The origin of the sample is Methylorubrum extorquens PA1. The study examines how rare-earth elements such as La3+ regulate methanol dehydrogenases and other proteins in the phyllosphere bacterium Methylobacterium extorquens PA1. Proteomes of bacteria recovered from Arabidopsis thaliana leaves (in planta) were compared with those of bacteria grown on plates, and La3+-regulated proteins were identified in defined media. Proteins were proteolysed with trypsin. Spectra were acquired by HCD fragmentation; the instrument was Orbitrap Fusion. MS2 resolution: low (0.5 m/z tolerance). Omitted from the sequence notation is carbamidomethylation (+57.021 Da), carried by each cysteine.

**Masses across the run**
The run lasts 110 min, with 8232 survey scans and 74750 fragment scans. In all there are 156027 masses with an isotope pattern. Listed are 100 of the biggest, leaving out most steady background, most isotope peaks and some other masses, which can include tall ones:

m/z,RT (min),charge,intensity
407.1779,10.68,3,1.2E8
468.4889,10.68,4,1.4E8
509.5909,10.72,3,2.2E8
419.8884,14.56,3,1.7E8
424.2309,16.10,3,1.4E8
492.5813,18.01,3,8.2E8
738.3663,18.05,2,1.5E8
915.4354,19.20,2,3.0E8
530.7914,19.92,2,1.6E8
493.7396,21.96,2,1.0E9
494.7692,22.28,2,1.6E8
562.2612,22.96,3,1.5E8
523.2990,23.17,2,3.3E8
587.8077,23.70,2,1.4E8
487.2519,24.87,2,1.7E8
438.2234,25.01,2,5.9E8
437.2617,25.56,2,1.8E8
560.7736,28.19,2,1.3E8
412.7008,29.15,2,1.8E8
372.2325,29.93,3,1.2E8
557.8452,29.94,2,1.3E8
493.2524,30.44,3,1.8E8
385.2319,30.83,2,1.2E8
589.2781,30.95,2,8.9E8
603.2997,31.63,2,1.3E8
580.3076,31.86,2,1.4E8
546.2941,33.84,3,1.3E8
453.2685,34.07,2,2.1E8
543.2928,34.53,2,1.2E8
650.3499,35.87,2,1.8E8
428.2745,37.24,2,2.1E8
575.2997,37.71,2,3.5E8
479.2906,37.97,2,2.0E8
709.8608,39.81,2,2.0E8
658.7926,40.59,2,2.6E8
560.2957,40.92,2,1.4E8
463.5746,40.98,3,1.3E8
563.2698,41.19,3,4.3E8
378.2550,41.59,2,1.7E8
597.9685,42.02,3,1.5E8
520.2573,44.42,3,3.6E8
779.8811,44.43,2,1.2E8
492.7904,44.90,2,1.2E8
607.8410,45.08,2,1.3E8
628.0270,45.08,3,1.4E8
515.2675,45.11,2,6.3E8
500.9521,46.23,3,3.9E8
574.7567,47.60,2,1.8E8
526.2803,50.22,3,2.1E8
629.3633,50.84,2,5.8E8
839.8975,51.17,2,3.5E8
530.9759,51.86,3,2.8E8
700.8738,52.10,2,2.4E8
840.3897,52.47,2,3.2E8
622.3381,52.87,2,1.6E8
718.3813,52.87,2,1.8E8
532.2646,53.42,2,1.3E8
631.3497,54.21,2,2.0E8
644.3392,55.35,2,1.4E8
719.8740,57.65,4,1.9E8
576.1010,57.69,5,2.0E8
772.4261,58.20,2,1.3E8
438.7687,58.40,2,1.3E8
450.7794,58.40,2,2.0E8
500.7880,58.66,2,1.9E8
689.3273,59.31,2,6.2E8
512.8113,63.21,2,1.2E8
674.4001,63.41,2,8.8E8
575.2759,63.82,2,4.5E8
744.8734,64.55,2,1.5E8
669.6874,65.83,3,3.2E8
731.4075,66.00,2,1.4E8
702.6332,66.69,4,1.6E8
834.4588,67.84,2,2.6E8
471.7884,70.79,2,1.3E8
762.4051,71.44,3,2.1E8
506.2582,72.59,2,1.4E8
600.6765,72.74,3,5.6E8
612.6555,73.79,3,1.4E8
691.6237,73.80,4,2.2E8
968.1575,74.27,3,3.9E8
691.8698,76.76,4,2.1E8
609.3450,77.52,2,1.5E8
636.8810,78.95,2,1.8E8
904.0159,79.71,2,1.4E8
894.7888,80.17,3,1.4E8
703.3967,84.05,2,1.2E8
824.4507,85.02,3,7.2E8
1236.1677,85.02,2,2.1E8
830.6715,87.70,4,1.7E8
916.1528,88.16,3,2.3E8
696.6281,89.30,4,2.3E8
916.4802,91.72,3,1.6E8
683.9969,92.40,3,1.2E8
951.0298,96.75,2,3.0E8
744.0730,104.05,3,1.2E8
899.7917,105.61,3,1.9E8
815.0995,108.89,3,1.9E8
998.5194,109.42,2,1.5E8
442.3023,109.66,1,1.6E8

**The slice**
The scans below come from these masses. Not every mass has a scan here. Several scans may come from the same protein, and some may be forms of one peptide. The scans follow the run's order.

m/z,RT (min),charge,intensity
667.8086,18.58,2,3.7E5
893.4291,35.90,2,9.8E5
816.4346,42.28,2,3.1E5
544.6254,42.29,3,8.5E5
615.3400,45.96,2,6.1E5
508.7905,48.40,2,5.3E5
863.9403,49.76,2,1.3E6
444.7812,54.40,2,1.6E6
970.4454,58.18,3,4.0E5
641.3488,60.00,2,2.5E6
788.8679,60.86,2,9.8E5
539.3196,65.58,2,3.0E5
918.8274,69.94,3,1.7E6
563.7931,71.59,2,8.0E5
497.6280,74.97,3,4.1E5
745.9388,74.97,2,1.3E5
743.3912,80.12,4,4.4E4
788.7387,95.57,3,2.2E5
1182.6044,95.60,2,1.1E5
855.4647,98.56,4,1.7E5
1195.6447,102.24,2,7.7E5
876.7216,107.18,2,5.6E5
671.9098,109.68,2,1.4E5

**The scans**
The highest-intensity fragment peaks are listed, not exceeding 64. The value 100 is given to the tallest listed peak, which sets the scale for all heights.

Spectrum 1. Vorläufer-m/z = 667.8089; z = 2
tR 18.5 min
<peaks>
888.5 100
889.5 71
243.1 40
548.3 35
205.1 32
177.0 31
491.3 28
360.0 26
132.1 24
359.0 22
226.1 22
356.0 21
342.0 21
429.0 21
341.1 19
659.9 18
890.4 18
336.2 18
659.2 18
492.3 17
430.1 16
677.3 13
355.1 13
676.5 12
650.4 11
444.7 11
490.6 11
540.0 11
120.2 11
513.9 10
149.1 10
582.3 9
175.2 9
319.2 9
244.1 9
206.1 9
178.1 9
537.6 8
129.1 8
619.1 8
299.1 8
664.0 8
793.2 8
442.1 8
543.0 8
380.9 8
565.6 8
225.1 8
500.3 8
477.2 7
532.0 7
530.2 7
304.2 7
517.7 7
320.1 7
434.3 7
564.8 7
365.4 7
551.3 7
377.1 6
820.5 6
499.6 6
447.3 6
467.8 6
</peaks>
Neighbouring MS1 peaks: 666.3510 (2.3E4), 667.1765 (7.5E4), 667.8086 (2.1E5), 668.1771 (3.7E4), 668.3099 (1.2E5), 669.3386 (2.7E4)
Putative peptide: GFNQPDGQGGTTR
Confidence: very high
Protein: Membrane-bound metallopeptidase (TK0001_3585, A0A2N9AS39, Methylorubrum extorquens)
Assigned peaks: 888.5 is y9, 889.5 is y9 iso1, 205.1 is b2, 177.0 is a2, 491.3 is y5, 676.5 is y7, 444.7 is y9++, 120.2 is immonium F, 175.2 is y1, 319.2 is b3, 619.1 is y6, 434.3 is y4, 377.1 is y3, 447.3 is b4

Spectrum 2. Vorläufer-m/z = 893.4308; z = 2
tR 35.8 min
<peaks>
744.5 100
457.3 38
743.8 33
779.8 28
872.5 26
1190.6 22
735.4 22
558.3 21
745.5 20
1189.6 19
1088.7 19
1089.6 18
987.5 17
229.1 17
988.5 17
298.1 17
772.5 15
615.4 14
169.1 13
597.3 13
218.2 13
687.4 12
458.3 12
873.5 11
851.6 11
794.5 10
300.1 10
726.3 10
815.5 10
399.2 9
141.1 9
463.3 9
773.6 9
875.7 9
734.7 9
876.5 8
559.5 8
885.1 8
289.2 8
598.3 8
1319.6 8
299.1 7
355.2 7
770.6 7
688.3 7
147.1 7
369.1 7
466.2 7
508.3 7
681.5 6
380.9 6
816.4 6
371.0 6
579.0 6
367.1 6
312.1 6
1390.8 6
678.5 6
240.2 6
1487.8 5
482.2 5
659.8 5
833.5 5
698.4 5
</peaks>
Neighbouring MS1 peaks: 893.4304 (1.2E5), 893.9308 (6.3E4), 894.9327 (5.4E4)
Putative peptide: IDAPAETTDGAGETPAAAK
Confidence: very high
Protein: Precorrin-2 C(20)-methyltransferase (cobI, A0A1S1P351, Methylorubrum extorquens)
Assigned peaks: 744.5 is y8, 457.3 is y5, 743.8 is y16++, 872.5 is y10, 558.3 is y6, 745.5 is y8 iso1, 1189.6 is y13, 1088.7 is y12, 987.5 is y11, 229.1 is b2, 597.3 is b6, 218.2 is y2, 687.4 is y7, 458.3 is y5 iso1, 873.5 is y10 iso1, 300.1 is b3, 726.3 is y8-H2O, 815.5 is y9, 399.2 is y9-H2O++, 559.5 is y6 iso1, 289.2 is y3, 147.1 is y1, 369.1 is a4, 816.4 is y9 iso1, 659.8 is y14++, 698.4 is b7

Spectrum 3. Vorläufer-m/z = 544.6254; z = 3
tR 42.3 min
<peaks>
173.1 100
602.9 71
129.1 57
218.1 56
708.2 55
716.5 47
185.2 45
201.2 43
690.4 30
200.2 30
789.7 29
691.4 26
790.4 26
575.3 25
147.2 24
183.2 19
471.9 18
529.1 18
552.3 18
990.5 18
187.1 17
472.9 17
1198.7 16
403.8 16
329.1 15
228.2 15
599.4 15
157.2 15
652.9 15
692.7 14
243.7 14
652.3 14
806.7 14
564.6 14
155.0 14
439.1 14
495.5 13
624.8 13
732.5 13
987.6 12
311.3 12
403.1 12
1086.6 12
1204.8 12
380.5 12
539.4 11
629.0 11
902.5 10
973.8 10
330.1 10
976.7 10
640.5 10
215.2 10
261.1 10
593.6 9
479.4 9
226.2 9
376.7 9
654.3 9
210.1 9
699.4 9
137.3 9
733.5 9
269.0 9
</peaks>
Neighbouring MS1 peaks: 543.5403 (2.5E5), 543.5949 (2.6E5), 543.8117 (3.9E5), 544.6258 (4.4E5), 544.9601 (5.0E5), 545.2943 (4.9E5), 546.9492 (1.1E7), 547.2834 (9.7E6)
Putative peptide: TVQVTLDDGRTLDAK
Confidence: very high
Protein: Probable periplasmic serine endoprotease DegP-like (TK0001_1702, A0A2N9ALS7, Methylorubrum extorquens)
Assigned peaks: 173.1 is a2, 602.9 is y11++, 129.1 is y1-H2O, 218.1 is y2, 708.2 is b13++, 716.5 is y13++, 201.2 is b2, 147.2 is y1, 183.2 is b2-H2O, 552.3 is y10++, 990.5 is y9, 329.1 is b3, 652.3 is y12++, 1204.8 is y11

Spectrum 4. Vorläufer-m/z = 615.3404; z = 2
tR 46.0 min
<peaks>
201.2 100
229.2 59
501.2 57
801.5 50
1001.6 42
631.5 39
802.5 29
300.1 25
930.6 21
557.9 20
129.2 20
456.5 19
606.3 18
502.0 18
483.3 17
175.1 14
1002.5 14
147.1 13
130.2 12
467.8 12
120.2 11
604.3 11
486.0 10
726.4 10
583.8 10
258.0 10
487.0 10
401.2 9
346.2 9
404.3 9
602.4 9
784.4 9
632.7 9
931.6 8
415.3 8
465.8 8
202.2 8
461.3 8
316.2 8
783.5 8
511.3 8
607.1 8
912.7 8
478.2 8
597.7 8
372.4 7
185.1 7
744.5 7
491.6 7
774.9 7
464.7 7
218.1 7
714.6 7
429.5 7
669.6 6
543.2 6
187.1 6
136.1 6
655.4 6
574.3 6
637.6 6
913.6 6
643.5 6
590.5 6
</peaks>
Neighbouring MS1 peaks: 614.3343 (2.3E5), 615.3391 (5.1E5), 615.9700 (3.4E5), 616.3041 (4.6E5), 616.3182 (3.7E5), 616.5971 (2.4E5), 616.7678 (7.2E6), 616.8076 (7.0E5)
Putative peptide: DIAEGLGLDKAK
Confidence: very high
Protein: Probable periplasmic serine endoprotease DegP-like (TK0001_1702, A0A2N9ALS7, Methylorubrum extorquens)
Assigned peaks: 201.2 is a2, 229.2 is b2, 501.2 is y10++, 801.5 is y8, 1001.6 is y10, 631.5 is y6, 802.5 is y8 iso1, 300.1 is b3, 930.6 is y9, 557.9 is y11++, 129.2 is y1-H2O, 606.3 is p-H2O++, 1002.5 is y10 iso1, 147.1 is y1, 401.2 is a4 or y8++, 346.2 is y3, 784.4 is y8-NH3, 632.7 is y6 iso1, 931.6 is y9 iso1, 465.8 is y9++, 461.3 is y4, 316.2 is y6++, 783.5 is y8-H2O, 744.5 is y7, 218.1 is y2, 574.3 is y5

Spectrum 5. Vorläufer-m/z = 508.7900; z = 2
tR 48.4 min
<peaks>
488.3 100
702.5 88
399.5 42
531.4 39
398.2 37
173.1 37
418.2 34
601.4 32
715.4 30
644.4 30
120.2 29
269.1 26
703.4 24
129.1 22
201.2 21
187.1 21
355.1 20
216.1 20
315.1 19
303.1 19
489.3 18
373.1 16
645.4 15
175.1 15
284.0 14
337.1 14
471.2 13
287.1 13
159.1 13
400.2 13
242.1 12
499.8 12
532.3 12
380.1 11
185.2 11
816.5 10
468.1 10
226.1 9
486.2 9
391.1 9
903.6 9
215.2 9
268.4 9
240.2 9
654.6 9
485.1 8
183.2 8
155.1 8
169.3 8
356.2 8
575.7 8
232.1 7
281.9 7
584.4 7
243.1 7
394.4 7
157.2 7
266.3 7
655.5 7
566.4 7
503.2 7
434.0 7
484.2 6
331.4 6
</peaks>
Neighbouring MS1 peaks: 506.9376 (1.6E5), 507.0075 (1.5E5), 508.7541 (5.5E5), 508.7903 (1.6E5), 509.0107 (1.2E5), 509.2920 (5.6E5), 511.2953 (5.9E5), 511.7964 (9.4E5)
Putative peptide: LSTALLDAGR
Confidence: very high
Protein: Membrane-bound metallopeptidase (TK0001_3585, A0A2N9AS39, Methylorubrum extorquens)
Assigned peaks: 531.4 is y5, 173.1 is a2, 418.2 is y4, 715.4 is y7, 644.4 is y6, 201.2 is b2, 303.1 is y3, 373.1 is b4, 645.4 is y6 iso1, 175.1 is y1, 400.2 is y4-H2O, 499.8 is p-H2O++, 532.3 is y5 iso1, 816.5 is y8, 486.2 is b5, 903.6 is y9, 183.2 is b2-H2O, 232.1 is y2, 157.2 is y1-H2O, 266.3 is y5++

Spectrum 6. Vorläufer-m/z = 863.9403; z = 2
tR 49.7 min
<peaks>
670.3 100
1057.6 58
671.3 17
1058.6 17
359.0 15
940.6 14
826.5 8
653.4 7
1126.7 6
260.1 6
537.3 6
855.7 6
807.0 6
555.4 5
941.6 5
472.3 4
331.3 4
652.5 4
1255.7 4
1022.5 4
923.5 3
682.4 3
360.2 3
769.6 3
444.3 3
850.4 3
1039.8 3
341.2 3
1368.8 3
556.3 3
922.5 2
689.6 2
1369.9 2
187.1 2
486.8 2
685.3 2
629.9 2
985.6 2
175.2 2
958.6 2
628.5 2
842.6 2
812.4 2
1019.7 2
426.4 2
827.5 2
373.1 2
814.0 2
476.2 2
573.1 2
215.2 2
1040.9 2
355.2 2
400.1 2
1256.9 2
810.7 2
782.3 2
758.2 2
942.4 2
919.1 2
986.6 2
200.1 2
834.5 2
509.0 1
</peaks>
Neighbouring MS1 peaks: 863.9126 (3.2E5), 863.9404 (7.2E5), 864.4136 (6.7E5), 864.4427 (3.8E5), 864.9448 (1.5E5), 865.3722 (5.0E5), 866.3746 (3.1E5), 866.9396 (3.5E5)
Putative peptide: SGDVIESVNGVPVNNAR
Confidence: very high
Protein: Probable periplasmic serine endoprotease DegP-like (TK0001_1702, A0A2N9ALS7, Methylorubrum extorquens)
Assigned peaks: 670.3 is b7-H2O or y6, 1057.6 is b11, 1058.6 is b11 iso1, 359.0 is b4, 940.6 is y9, 826.5 is y8, 653.4 is y6-NH3, 1126.7 is y11, 260.1 is b3, 472.3 is b5, 331.3 is a4, 1255.7 is y12, 1022.5 is y10-NH3, 923.5 is y9-NH3, 360.2 is y3, 769.6 is y7, 444.3 is a5, 341.2 is b4-H2O, 1368.8 is y13, 1369.9 is y13 iso1, 175.2 is y1, 958.6 is b10, 628.5 is y12++, 827.5 is y8 iso1

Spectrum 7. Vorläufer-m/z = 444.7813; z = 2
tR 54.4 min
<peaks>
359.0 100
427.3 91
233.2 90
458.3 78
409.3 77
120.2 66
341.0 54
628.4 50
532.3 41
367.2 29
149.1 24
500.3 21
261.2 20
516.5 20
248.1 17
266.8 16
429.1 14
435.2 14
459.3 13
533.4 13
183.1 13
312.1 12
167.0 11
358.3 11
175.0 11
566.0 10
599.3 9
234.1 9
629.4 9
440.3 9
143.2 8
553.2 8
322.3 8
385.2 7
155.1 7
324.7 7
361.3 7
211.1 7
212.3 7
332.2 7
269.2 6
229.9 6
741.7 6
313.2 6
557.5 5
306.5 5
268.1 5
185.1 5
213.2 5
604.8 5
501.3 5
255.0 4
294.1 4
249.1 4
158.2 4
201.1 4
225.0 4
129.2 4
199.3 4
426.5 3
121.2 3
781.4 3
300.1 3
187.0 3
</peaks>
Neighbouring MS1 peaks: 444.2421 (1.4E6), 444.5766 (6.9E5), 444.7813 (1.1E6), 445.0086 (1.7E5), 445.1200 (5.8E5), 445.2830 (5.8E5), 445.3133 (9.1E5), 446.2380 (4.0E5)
Putative peptide: FIAVPLTK
Confidence: very high
Protein: Probable periplasmic serine endoprotease DegP-like (TK0001_1702, A0A2N9ALS7, Methylorubrum extorquens)
Assigned peaks: 233.2 is a2, 458.3 is y4, 628.4 is y6, 500.3 is a5, 261.2 is b2, 248.1 is y2, 459.3 is y4 iso1, 629.4 is y6 iso1, 440.3 is y4-H2O, 361.3 is y3, 332.2 is b3, 557.5 is y5

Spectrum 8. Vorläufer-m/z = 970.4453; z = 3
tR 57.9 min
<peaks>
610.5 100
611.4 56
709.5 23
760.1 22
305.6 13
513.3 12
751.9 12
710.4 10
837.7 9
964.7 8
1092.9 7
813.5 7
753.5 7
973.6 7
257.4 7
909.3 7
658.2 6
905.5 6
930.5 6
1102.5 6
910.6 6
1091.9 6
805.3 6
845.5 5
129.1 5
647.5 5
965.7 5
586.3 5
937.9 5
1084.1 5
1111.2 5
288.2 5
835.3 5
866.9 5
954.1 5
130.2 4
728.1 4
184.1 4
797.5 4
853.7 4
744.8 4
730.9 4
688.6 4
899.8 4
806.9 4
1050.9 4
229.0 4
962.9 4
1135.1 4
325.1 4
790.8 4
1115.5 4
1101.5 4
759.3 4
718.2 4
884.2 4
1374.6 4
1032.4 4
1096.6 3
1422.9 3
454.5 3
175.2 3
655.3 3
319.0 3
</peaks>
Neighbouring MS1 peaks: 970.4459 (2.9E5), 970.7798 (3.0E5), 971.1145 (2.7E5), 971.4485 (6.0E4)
Putative peptide: VKLDDSADDDDDSPGGPNMQQVPPQLR
Confidence: high
Protein: Probable periplasmic serine endoprotease DegP-like (TK0001_1702, A0A2N9ALS7, Methylorubrum extorquens)
Assigned peaks: 610.5 is y5, 709.5 is y6, 760.1 is y14++, 305.6 is y5++, 513.3 is y4, 710.4 is y6 iso1, 837.7 is y7, 658.2 is b6, 288.2 is y2, 744.8 is b14++, 1096.6 is y9, 175.2 is y1

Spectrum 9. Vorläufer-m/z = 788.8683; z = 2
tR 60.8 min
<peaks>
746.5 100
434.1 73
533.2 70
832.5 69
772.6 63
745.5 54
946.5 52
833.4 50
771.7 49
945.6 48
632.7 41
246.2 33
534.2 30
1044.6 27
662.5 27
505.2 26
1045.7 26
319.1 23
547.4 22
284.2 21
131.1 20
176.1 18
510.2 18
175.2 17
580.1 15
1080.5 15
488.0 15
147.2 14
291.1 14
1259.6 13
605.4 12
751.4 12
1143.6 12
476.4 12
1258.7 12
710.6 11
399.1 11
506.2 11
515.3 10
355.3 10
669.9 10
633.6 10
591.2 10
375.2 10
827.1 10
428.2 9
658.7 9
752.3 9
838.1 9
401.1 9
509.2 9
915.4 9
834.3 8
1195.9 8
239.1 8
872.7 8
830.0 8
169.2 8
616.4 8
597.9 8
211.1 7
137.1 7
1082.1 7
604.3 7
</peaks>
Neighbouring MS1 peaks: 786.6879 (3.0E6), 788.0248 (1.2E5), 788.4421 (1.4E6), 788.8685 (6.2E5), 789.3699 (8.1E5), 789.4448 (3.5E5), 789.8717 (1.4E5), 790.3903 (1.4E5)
Putative peptide: no confident match

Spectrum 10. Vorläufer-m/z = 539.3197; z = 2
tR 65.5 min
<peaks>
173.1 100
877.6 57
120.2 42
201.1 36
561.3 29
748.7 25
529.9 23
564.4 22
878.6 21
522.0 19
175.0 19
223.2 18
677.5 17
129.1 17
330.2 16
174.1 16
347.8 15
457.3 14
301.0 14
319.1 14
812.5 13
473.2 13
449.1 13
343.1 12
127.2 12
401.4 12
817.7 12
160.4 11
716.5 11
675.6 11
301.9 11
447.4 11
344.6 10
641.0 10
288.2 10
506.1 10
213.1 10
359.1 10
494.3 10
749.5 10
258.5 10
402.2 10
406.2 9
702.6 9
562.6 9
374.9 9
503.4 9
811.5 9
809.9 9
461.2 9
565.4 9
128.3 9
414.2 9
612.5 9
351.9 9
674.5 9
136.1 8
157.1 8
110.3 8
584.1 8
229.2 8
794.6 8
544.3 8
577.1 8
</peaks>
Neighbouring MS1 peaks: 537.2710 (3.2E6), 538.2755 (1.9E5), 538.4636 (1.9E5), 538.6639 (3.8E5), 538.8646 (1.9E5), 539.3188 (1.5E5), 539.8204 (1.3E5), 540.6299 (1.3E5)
Putative peptide: TVEALYILR
Confidence: very high
Protein: DUF4926 domain-containing protein (TK0001_3510, A0A2N9AS63, Methylorubrum extorquens)
Assigned peaks: 173.1 is a2, 877.6 is y7, 201.1 is b2, 748.7 is y6, 564.4 is y4, 878.6 is y7 iso1, 175.0 is y1, 677.5 is y5 or b6, 330.2 is b3, 401.4 is y3, 288.2 is y2, 749.5 is y6 iso1, 374.9 is y6++, 565.4 is y4 iso1, 136.1 is immonium Y

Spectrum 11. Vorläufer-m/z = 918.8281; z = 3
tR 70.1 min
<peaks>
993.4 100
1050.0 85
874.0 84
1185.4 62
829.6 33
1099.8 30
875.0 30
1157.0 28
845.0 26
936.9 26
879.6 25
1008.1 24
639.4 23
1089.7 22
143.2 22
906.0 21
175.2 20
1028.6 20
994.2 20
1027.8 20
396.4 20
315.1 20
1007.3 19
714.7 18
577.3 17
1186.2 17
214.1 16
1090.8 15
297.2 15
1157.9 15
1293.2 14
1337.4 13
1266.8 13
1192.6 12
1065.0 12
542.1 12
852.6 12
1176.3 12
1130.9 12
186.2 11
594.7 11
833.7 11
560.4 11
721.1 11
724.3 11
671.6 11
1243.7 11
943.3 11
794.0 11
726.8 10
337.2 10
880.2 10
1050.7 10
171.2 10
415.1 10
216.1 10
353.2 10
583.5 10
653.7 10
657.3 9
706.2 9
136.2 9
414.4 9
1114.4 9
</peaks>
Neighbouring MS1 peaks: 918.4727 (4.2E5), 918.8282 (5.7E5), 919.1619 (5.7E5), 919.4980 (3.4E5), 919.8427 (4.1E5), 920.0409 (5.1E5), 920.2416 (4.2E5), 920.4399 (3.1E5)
Putative peptide: GISQGDVILDVAGTSVSKPSEVQAQIR
Confidence: high
Protein: Probable periplasmic serine endoprotease DegP-like (TK0001_1702, A0A2N9ALS7, Methylorubrum extorquens)
Assigned peaks: 993.4 is y19++, 1050.0 is y20++, 1185.4 is y23++, 829.6 is y16++, 1157.0 is y22++, 936.9 is y18++, 639.4 is b7-H2O, 143.2 is a2, 175.2 is y1, 1027.8 is y9, 714.7 is y6, 671.6 is y12++, 794.0 is y15++, 171.2 is b2

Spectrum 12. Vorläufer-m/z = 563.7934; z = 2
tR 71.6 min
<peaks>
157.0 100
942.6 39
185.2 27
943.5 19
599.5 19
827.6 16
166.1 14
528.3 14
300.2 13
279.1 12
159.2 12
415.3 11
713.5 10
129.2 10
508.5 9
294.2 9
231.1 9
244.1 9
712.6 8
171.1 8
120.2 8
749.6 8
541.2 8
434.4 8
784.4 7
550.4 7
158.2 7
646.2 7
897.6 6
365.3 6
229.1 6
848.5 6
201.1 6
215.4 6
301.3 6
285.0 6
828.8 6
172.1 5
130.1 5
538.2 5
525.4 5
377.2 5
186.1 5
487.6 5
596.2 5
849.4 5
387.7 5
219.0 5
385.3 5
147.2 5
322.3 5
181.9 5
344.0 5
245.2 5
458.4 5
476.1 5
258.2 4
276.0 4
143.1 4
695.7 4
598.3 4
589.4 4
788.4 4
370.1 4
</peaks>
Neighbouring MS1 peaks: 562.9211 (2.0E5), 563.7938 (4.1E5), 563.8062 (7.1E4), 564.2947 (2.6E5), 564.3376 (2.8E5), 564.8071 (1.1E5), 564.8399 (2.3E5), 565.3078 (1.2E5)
Putative peptide: ALDDLAYAFK
Confidence: very high
Protein: Aspartate ammonia-lyase (Aspartase) (aspA, A0A2N9AL84, Methylorubrum extorquens)
Assigned peaks: 157.0 is a2, 942.6 is y8, 185.2 is b2, 943.5 is y8 iso1, 599.5 is y5 or b6, 827.6 is y7, 528.3 is y4 or b5, 300.2 is b3, 415.3 is b4, 129.2 is y1-H2O, 294.2 is y2, 712.6 is y6, 120.2 is immonium F, 365.3 is y3, 828.8 is y7 iso1, 147.2 is y1

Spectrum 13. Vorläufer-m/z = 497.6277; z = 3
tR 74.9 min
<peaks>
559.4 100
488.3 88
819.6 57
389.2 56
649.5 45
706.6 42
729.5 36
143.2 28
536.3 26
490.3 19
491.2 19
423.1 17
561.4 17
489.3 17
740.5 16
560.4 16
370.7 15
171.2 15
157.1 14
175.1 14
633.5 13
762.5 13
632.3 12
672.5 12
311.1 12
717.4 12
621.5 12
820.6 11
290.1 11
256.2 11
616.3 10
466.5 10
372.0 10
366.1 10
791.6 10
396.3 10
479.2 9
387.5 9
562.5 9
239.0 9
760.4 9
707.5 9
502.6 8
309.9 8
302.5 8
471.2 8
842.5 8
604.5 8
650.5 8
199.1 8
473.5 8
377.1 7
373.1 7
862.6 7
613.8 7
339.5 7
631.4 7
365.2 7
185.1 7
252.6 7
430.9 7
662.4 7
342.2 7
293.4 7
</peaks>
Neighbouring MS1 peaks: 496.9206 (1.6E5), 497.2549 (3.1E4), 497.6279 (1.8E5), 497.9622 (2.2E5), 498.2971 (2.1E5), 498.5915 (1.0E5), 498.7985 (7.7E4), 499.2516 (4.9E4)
Putative peptide: LGHDLLLGLAVVRD
Confidence: very high
Protein: RDD family protein (KEC54_23760, A0A2N9AKD0, Methylorubrum extorquens)
Assigned peaks: 559.4 is y5, 488.3 is y4, 819.6 is b8, 389.2 is y3, 649.5 is b6, 729.5 is y7, 143.2 is a2, 536.3 is b5, 423.1 is b4, 489.3 is y4 iso1, 560.4 is y5 iso1, 171.2 is b2, 762.5 is b7, 672.5 is y6, 820.6 is b8 iso1, 290.1 is y2, 502.6 is b10++, 842.5 is y8, 650.5 is b6 iso1, 631.4 is b6-H2O, 365.2 is y7++

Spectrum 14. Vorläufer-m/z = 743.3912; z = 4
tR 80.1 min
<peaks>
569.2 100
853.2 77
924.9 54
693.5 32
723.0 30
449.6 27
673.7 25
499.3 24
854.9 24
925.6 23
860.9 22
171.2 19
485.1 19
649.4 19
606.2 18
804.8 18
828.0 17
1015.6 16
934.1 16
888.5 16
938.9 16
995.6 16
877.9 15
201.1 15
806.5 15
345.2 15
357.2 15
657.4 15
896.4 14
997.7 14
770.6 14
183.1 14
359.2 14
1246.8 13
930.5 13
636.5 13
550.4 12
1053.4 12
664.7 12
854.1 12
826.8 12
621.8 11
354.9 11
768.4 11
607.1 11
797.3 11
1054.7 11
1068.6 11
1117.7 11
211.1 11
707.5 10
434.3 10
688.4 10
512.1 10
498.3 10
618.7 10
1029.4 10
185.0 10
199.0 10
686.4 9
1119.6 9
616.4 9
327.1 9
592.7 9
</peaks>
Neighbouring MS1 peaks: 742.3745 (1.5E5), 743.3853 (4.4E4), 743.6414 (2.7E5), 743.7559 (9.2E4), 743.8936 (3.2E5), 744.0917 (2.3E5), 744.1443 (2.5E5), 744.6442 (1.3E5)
Putative peptide: VVPLAEKEDDVAPYFSMVLVPGEGRRP
Confidence: very high
Protein: Precorrin-2 C(20)-methyltransferase (cobI, A0A1S1P351, Methylorubrum extorquens)
Assigned peaks: 569.2 is y15+++, 853.2 is y15++, 924.9 is y25+++, 723.0 is y13++, 171.2 is a2, 485.1 is y4, 649.4 is y12++, 804.8 is y14++, 888.5 is y16++, 995.6 is y18++, 1053.4 is y19++, 768.4 is y7, 1117.7 is y20++, 199.0 is b2

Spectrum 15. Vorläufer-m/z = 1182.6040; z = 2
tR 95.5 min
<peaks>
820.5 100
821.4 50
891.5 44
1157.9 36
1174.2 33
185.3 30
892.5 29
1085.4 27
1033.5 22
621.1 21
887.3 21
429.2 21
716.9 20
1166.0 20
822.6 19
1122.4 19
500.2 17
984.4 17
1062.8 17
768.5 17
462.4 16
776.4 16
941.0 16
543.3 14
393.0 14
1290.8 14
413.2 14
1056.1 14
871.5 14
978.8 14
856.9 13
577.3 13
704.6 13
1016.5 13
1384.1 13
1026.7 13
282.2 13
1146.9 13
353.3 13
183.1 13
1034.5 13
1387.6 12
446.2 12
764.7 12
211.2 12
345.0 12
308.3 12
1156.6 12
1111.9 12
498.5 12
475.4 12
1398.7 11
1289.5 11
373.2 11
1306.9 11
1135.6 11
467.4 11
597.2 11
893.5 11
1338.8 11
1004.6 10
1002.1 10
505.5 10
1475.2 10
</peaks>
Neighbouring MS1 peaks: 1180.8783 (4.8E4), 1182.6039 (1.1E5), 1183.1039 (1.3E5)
Putative peptide: AIAPLFFSINQEAAAPNTDAFR
Confidence: high
Protein: Sugar O-methyltransferase (BK022_08450, A0A1S1PAL5, Methylorubrum extorquens)
Assigned peaks: 820.5 is y7, 821.4 is y7 iso1, 891.5 is y8, 185.3 is b2, 892.5 is y8 iso1, 1033.5 is y10, 1290.8 is y12, 353.3 is b4, 1034.5 is y10 iso1

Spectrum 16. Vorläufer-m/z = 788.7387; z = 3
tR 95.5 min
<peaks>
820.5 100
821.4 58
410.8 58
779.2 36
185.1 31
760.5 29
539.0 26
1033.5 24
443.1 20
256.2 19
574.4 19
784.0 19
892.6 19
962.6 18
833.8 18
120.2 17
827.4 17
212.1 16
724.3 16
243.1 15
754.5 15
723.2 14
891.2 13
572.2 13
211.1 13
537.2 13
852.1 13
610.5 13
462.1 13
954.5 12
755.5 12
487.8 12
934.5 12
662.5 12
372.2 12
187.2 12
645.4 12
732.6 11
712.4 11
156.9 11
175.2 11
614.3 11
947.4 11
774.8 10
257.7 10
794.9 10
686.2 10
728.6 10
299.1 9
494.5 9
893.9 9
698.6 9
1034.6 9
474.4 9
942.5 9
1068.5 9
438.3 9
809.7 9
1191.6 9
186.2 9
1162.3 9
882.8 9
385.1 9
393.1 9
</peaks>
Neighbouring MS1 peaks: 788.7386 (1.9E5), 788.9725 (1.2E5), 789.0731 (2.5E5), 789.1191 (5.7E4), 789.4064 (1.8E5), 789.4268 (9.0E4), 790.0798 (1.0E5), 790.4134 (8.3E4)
The same neutral mass as scan 15, at another charge and at about the same time. Recurring here: that scan's b2, y7 and y10.
Putative peptide: AIAPLFFSINQEAAAPNTDAFR
Confidence: very high
Protein: Sugar O-methyltransferase (BK022_08450, A0A1S1PAL5, Methylorubrum extorquens)
Assigned peaks: 820.5 is y7, 821.4 is y7 iso1, 410.8 is y7++, 185.1 is b2, 760.5 is b7, 1033.5 is y10, 256.2 is b3, 962.6 is y9, 120.2 is immonium F, 723.2 is y6, 175.2 is y1, 728.6 is b14-H2O++, 1034.6 is y10 iso1, 942.5 is b9-H2O, 393.1 is y3

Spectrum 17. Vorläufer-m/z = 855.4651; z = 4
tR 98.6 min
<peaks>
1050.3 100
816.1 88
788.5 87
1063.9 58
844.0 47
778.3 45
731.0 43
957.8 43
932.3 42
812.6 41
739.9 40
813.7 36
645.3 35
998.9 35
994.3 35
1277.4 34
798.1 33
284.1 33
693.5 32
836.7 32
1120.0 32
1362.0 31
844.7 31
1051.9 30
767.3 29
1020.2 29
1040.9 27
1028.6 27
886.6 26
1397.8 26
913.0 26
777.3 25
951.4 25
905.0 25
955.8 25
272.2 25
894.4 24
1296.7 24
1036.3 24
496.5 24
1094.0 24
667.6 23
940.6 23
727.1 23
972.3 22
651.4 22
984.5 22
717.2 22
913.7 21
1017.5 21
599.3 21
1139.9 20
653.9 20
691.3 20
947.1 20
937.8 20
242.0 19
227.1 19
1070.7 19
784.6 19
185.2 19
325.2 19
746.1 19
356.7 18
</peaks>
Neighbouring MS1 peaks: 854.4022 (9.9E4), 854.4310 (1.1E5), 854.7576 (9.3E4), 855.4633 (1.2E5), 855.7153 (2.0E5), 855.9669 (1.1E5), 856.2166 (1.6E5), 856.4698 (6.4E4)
Putative peptide: SALPADAAGLAELLSASGHPVPSHVLAEQLEVLR
Confidence: very high
Protein: Putative Acetyltransferase (TK0001_5167, A0A2N9AWR2, Methylorubrum extorquens)
Assigned peaks: 1050.3 is y31+++, 1063.9 is y20++, 844.0 is y15++, 957.8 is y8, 932.3 is y27+++ or y17-H2O++, 994.3 is y29+++, 1120.0 is y21++, 1362.0 is y26++, 1020.2 is y19++, 886.6 is y7, 955.8 is y28+++ or b21-H2O++, 272.2 is b3, 940.6 is y8-NH3, 984.5 is y18++, 653.9 is y11++, 1070.7 is y9, 746.1 is y13++

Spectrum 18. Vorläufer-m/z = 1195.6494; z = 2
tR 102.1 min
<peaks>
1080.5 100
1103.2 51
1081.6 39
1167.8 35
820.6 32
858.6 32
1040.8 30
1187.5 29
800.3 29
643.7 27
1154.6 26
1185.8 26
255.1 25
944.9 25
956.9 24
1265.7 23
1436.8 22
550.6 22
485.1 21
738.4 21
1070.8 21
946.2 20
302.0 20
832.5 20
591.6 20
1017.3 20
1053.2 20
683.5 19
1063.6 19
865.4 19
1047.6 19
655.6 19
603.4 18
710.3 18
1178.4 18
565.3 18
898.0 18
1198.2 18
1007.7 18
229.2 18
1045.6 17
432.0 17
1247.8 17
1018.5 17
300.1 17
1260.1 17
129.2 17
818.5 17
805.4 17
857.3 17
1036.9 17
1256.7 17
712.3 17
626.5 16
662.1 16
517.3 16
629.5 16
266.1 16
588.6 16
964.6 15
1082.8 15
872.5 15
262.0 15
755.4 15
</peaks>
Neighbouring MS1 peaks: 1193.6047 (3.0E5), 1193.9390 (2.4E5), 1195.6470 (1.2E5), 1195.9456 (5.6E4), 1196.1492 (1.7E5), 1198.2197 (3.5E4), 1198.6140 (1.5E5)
Putative peptide: no peptide assigned

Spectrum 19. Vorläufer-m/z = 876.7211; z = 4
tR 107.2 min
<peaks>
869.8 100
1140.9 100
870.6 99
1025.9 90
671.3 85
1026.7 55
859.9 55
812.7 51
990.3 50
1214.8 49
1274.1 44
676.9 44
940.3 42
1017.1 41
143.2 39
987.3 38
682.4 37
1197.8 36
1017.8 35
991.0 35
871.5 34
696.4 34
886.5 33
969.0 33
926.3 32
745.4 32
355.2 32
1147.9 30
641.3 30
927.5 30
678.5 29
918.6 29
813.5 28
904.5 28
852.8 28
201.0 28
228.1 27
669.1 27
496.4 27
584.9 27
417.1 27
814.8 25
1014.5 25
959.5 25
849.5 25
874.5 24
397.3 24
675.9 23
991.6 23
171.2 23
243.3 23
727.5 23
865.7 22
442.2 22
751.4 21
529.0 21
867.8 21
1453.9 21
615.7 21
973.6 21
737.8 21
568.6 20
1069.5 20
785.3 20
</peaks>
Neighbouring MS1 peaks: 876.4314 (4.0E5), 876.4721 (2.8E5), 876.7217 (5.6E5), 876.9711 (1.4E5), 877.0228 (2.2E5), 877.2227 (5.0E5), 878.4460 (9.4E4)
Putative peptide: AVADLVLEEGLLTEAQLNGLLELEAMTHPTRR via the M+1 peak
Confidence: moderate
Close rivals: AVADLVLEEGLLTEAQLN(deam)GLLELEAMTHPTRR [very low]
The extra dalton could be deamidation or an isotope peak.
Protein: Aspartate ammonia-lyase (Aspartase) (aspA, A0A2N9AL84, Methylorubrum extorquens)
Assigned peaks for the leading candidate: 1140.9 is y20++, 1025.9 is y18++ or b20++, 812.7 is y14++, 990.3 is y17++, 940.3 is b9 or b18++, 143.2 is a2, 682.4 is b7, 969.0 is b19++, 926.3 is y16++, 874.5 is b17-H2O++, 171.2 is b2, 442.2 is a5, 1453.9 is b14 or y12

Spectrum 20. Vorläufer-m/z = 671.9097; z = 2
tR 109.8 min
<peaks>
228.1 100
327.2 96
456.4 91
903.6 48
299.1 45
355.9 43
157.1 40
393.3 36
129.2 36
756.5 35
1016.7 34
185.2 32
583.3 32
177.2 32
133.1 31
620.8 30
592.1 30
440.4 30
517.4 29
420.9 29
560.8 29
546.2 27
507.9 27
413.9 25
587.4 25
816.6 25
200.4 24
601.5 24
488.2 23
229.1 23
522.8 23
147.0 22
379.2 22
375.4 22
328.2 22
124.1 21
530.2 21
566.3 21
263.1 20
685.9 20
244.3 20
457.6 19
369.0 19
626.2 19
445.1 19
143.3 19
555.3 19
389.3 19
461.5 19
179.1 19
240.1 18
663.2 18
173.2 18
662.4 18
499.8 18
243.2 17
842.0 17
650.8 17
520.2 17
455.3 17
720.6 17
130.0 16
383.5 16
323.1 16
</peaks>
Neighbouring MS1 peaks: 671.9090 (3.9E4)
Putative peptide: (carb)-LAVIFATQPLVK
Confidence: high
Protein: Aspartate ammonia-lyase (Aspartase) (aspA, A0A2N9AL84, Methylorubrum extorquens)
Assigned peaks: 228.1 is b2, 327.2 is b3, 456.4 is y4, 903.6 is y8, 299.1 is a3, 157.1 is b1, 129.2 is a1, 756.5 is y7, 1016.7 is y9, 440.4 is b4, 587.4 is b5, 566.3 is y5-H2O, 457.6 is y4 iso1, 663.2 is p-H2O++

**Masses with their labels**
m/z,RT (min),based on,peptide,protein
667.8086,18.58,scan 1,GFNQPDGQGGTTR,Membrane-bound metallopeptidase (A0A2N9AS39)
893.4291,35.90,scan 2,IDAPAETTDGAGETPAAAK,cobI
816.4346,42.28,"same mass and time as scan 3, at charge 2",TVQVTLDDGRTLDAK,Probable periplasmic serine endoprotease DegP-like (A0A2N9ALS7)
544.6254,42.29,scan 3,TVQVTLDDGRTLDAK,Probable periplasmic serine endoprotease DegP-like (A0A2N9ALS7)
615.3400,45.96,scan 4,DIAEGLGLDKAK,Probable periplasmic serine endoprotease DegP-like (A0A2N9ALS7)
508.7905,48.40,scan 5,LSTALLDAGR,Membrane-bound metallopeptidase (A0A2N9AS39)
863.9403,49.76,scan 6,SGDVIESVNGVPVNNAR,Probable periplasmic serine endoprotease DegP-like (A0A2N9ALS7)
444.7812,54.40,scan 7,FIAVPLTK,Probable periplasmic serine endoprotease DegP-like (A0A2N9ALS7)
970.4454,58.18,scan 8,VKLDDSADDDDDSPGGPNMQQVPPQLR,Probable periplasmic serine endoprotease DegP-like (A0A2N9ALS7)
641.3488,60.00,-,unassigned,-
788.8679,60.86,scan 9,unassigned,-
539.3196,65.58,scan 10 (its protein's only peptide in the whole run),TVEALYILR,DUF4926 domain-containing protein (A0A2N9AS63) (rests on one peptide)
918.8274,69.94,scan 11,GISQGDVILDVAGTSVSKPSEVQAQIR,Probable periplasmic serine endoprotease DegP-like (A0A2N9ALS7)
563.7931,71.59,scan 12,ALDDLAYAFK,aspA
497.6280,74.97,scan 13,LGHDLLLGLAVVRD,RDD family protein (A0A2N9AKD0)
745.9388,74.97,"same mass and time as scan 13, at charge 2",LGHDLLLGLAVVRD,RDD family protein (A0A2N9AKD0)
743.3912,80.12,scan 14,VVPLAEKEDDVAPYFSMVLVPGEGRRP,cobI
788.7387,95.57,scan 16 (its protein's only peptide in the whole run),AIAPLFFSINQEAAAPNTDAFR,Sugar O-methyltransferase (A0A1S1PAL5) (rests on one peptide)
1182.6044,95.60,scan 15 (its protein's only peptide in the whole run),AIAPLFFSINQEAAAPNTDAFR,Sugar O-methyltransferase (A0A1S1PAL5) (rests on one peptide)
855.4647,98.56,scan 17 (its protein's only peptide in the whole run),SALPADAAGLAELLSASGHPVPSHVLAEQLEVLR,Putative Acetyltransferase (A0A2N9AWR2) (rests on one peptide)
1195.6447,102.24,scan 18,unassigned,-
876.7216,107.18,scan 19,AVADLVLEEGLLTEAQLNGLLELEAMTHPTRR via the M+1 peak (uncertain),aspA
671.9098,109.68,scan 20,(carb)-LAVIFATQPLVK,aspA

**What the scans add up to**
- Scans 1 and 5: 2 peptides of Membrane-bound metallopeptidase (TK0001_3585, A0A2N9AS39, Methylorubrum extorquens). These scans cover residues 93-102 and 329-341 of its 466 residues.
- Scans 2 and 14: 2 peptides of Precorrin-2 C(20)-methyltransferase (cobI, A0A1S1P351, Methylorubrum extorquens). These scans cover residues 7-25 and 239-265 of its 265 residues.
- Scans 3, 4, 6, 7, 8 and 11: 6 peptides of Probable periplasmic serine endoprotease DegP-like (TK0001_1702, A0A2N9ALS7, Methylorubrum extorquens). These scans cover residues 71-97, 143-157, 304-315, 335-351, 438-464 and 487-494 of its 496 residues.
- Scans 12, 19 and 20: 3 peptides of Aspartate ammonia-lyase (Aspartase) (aspA, A0A2N9AL84, Methylorubrum extorquens). These scans cover residues 254-275 and 537-568 of its 575 residues.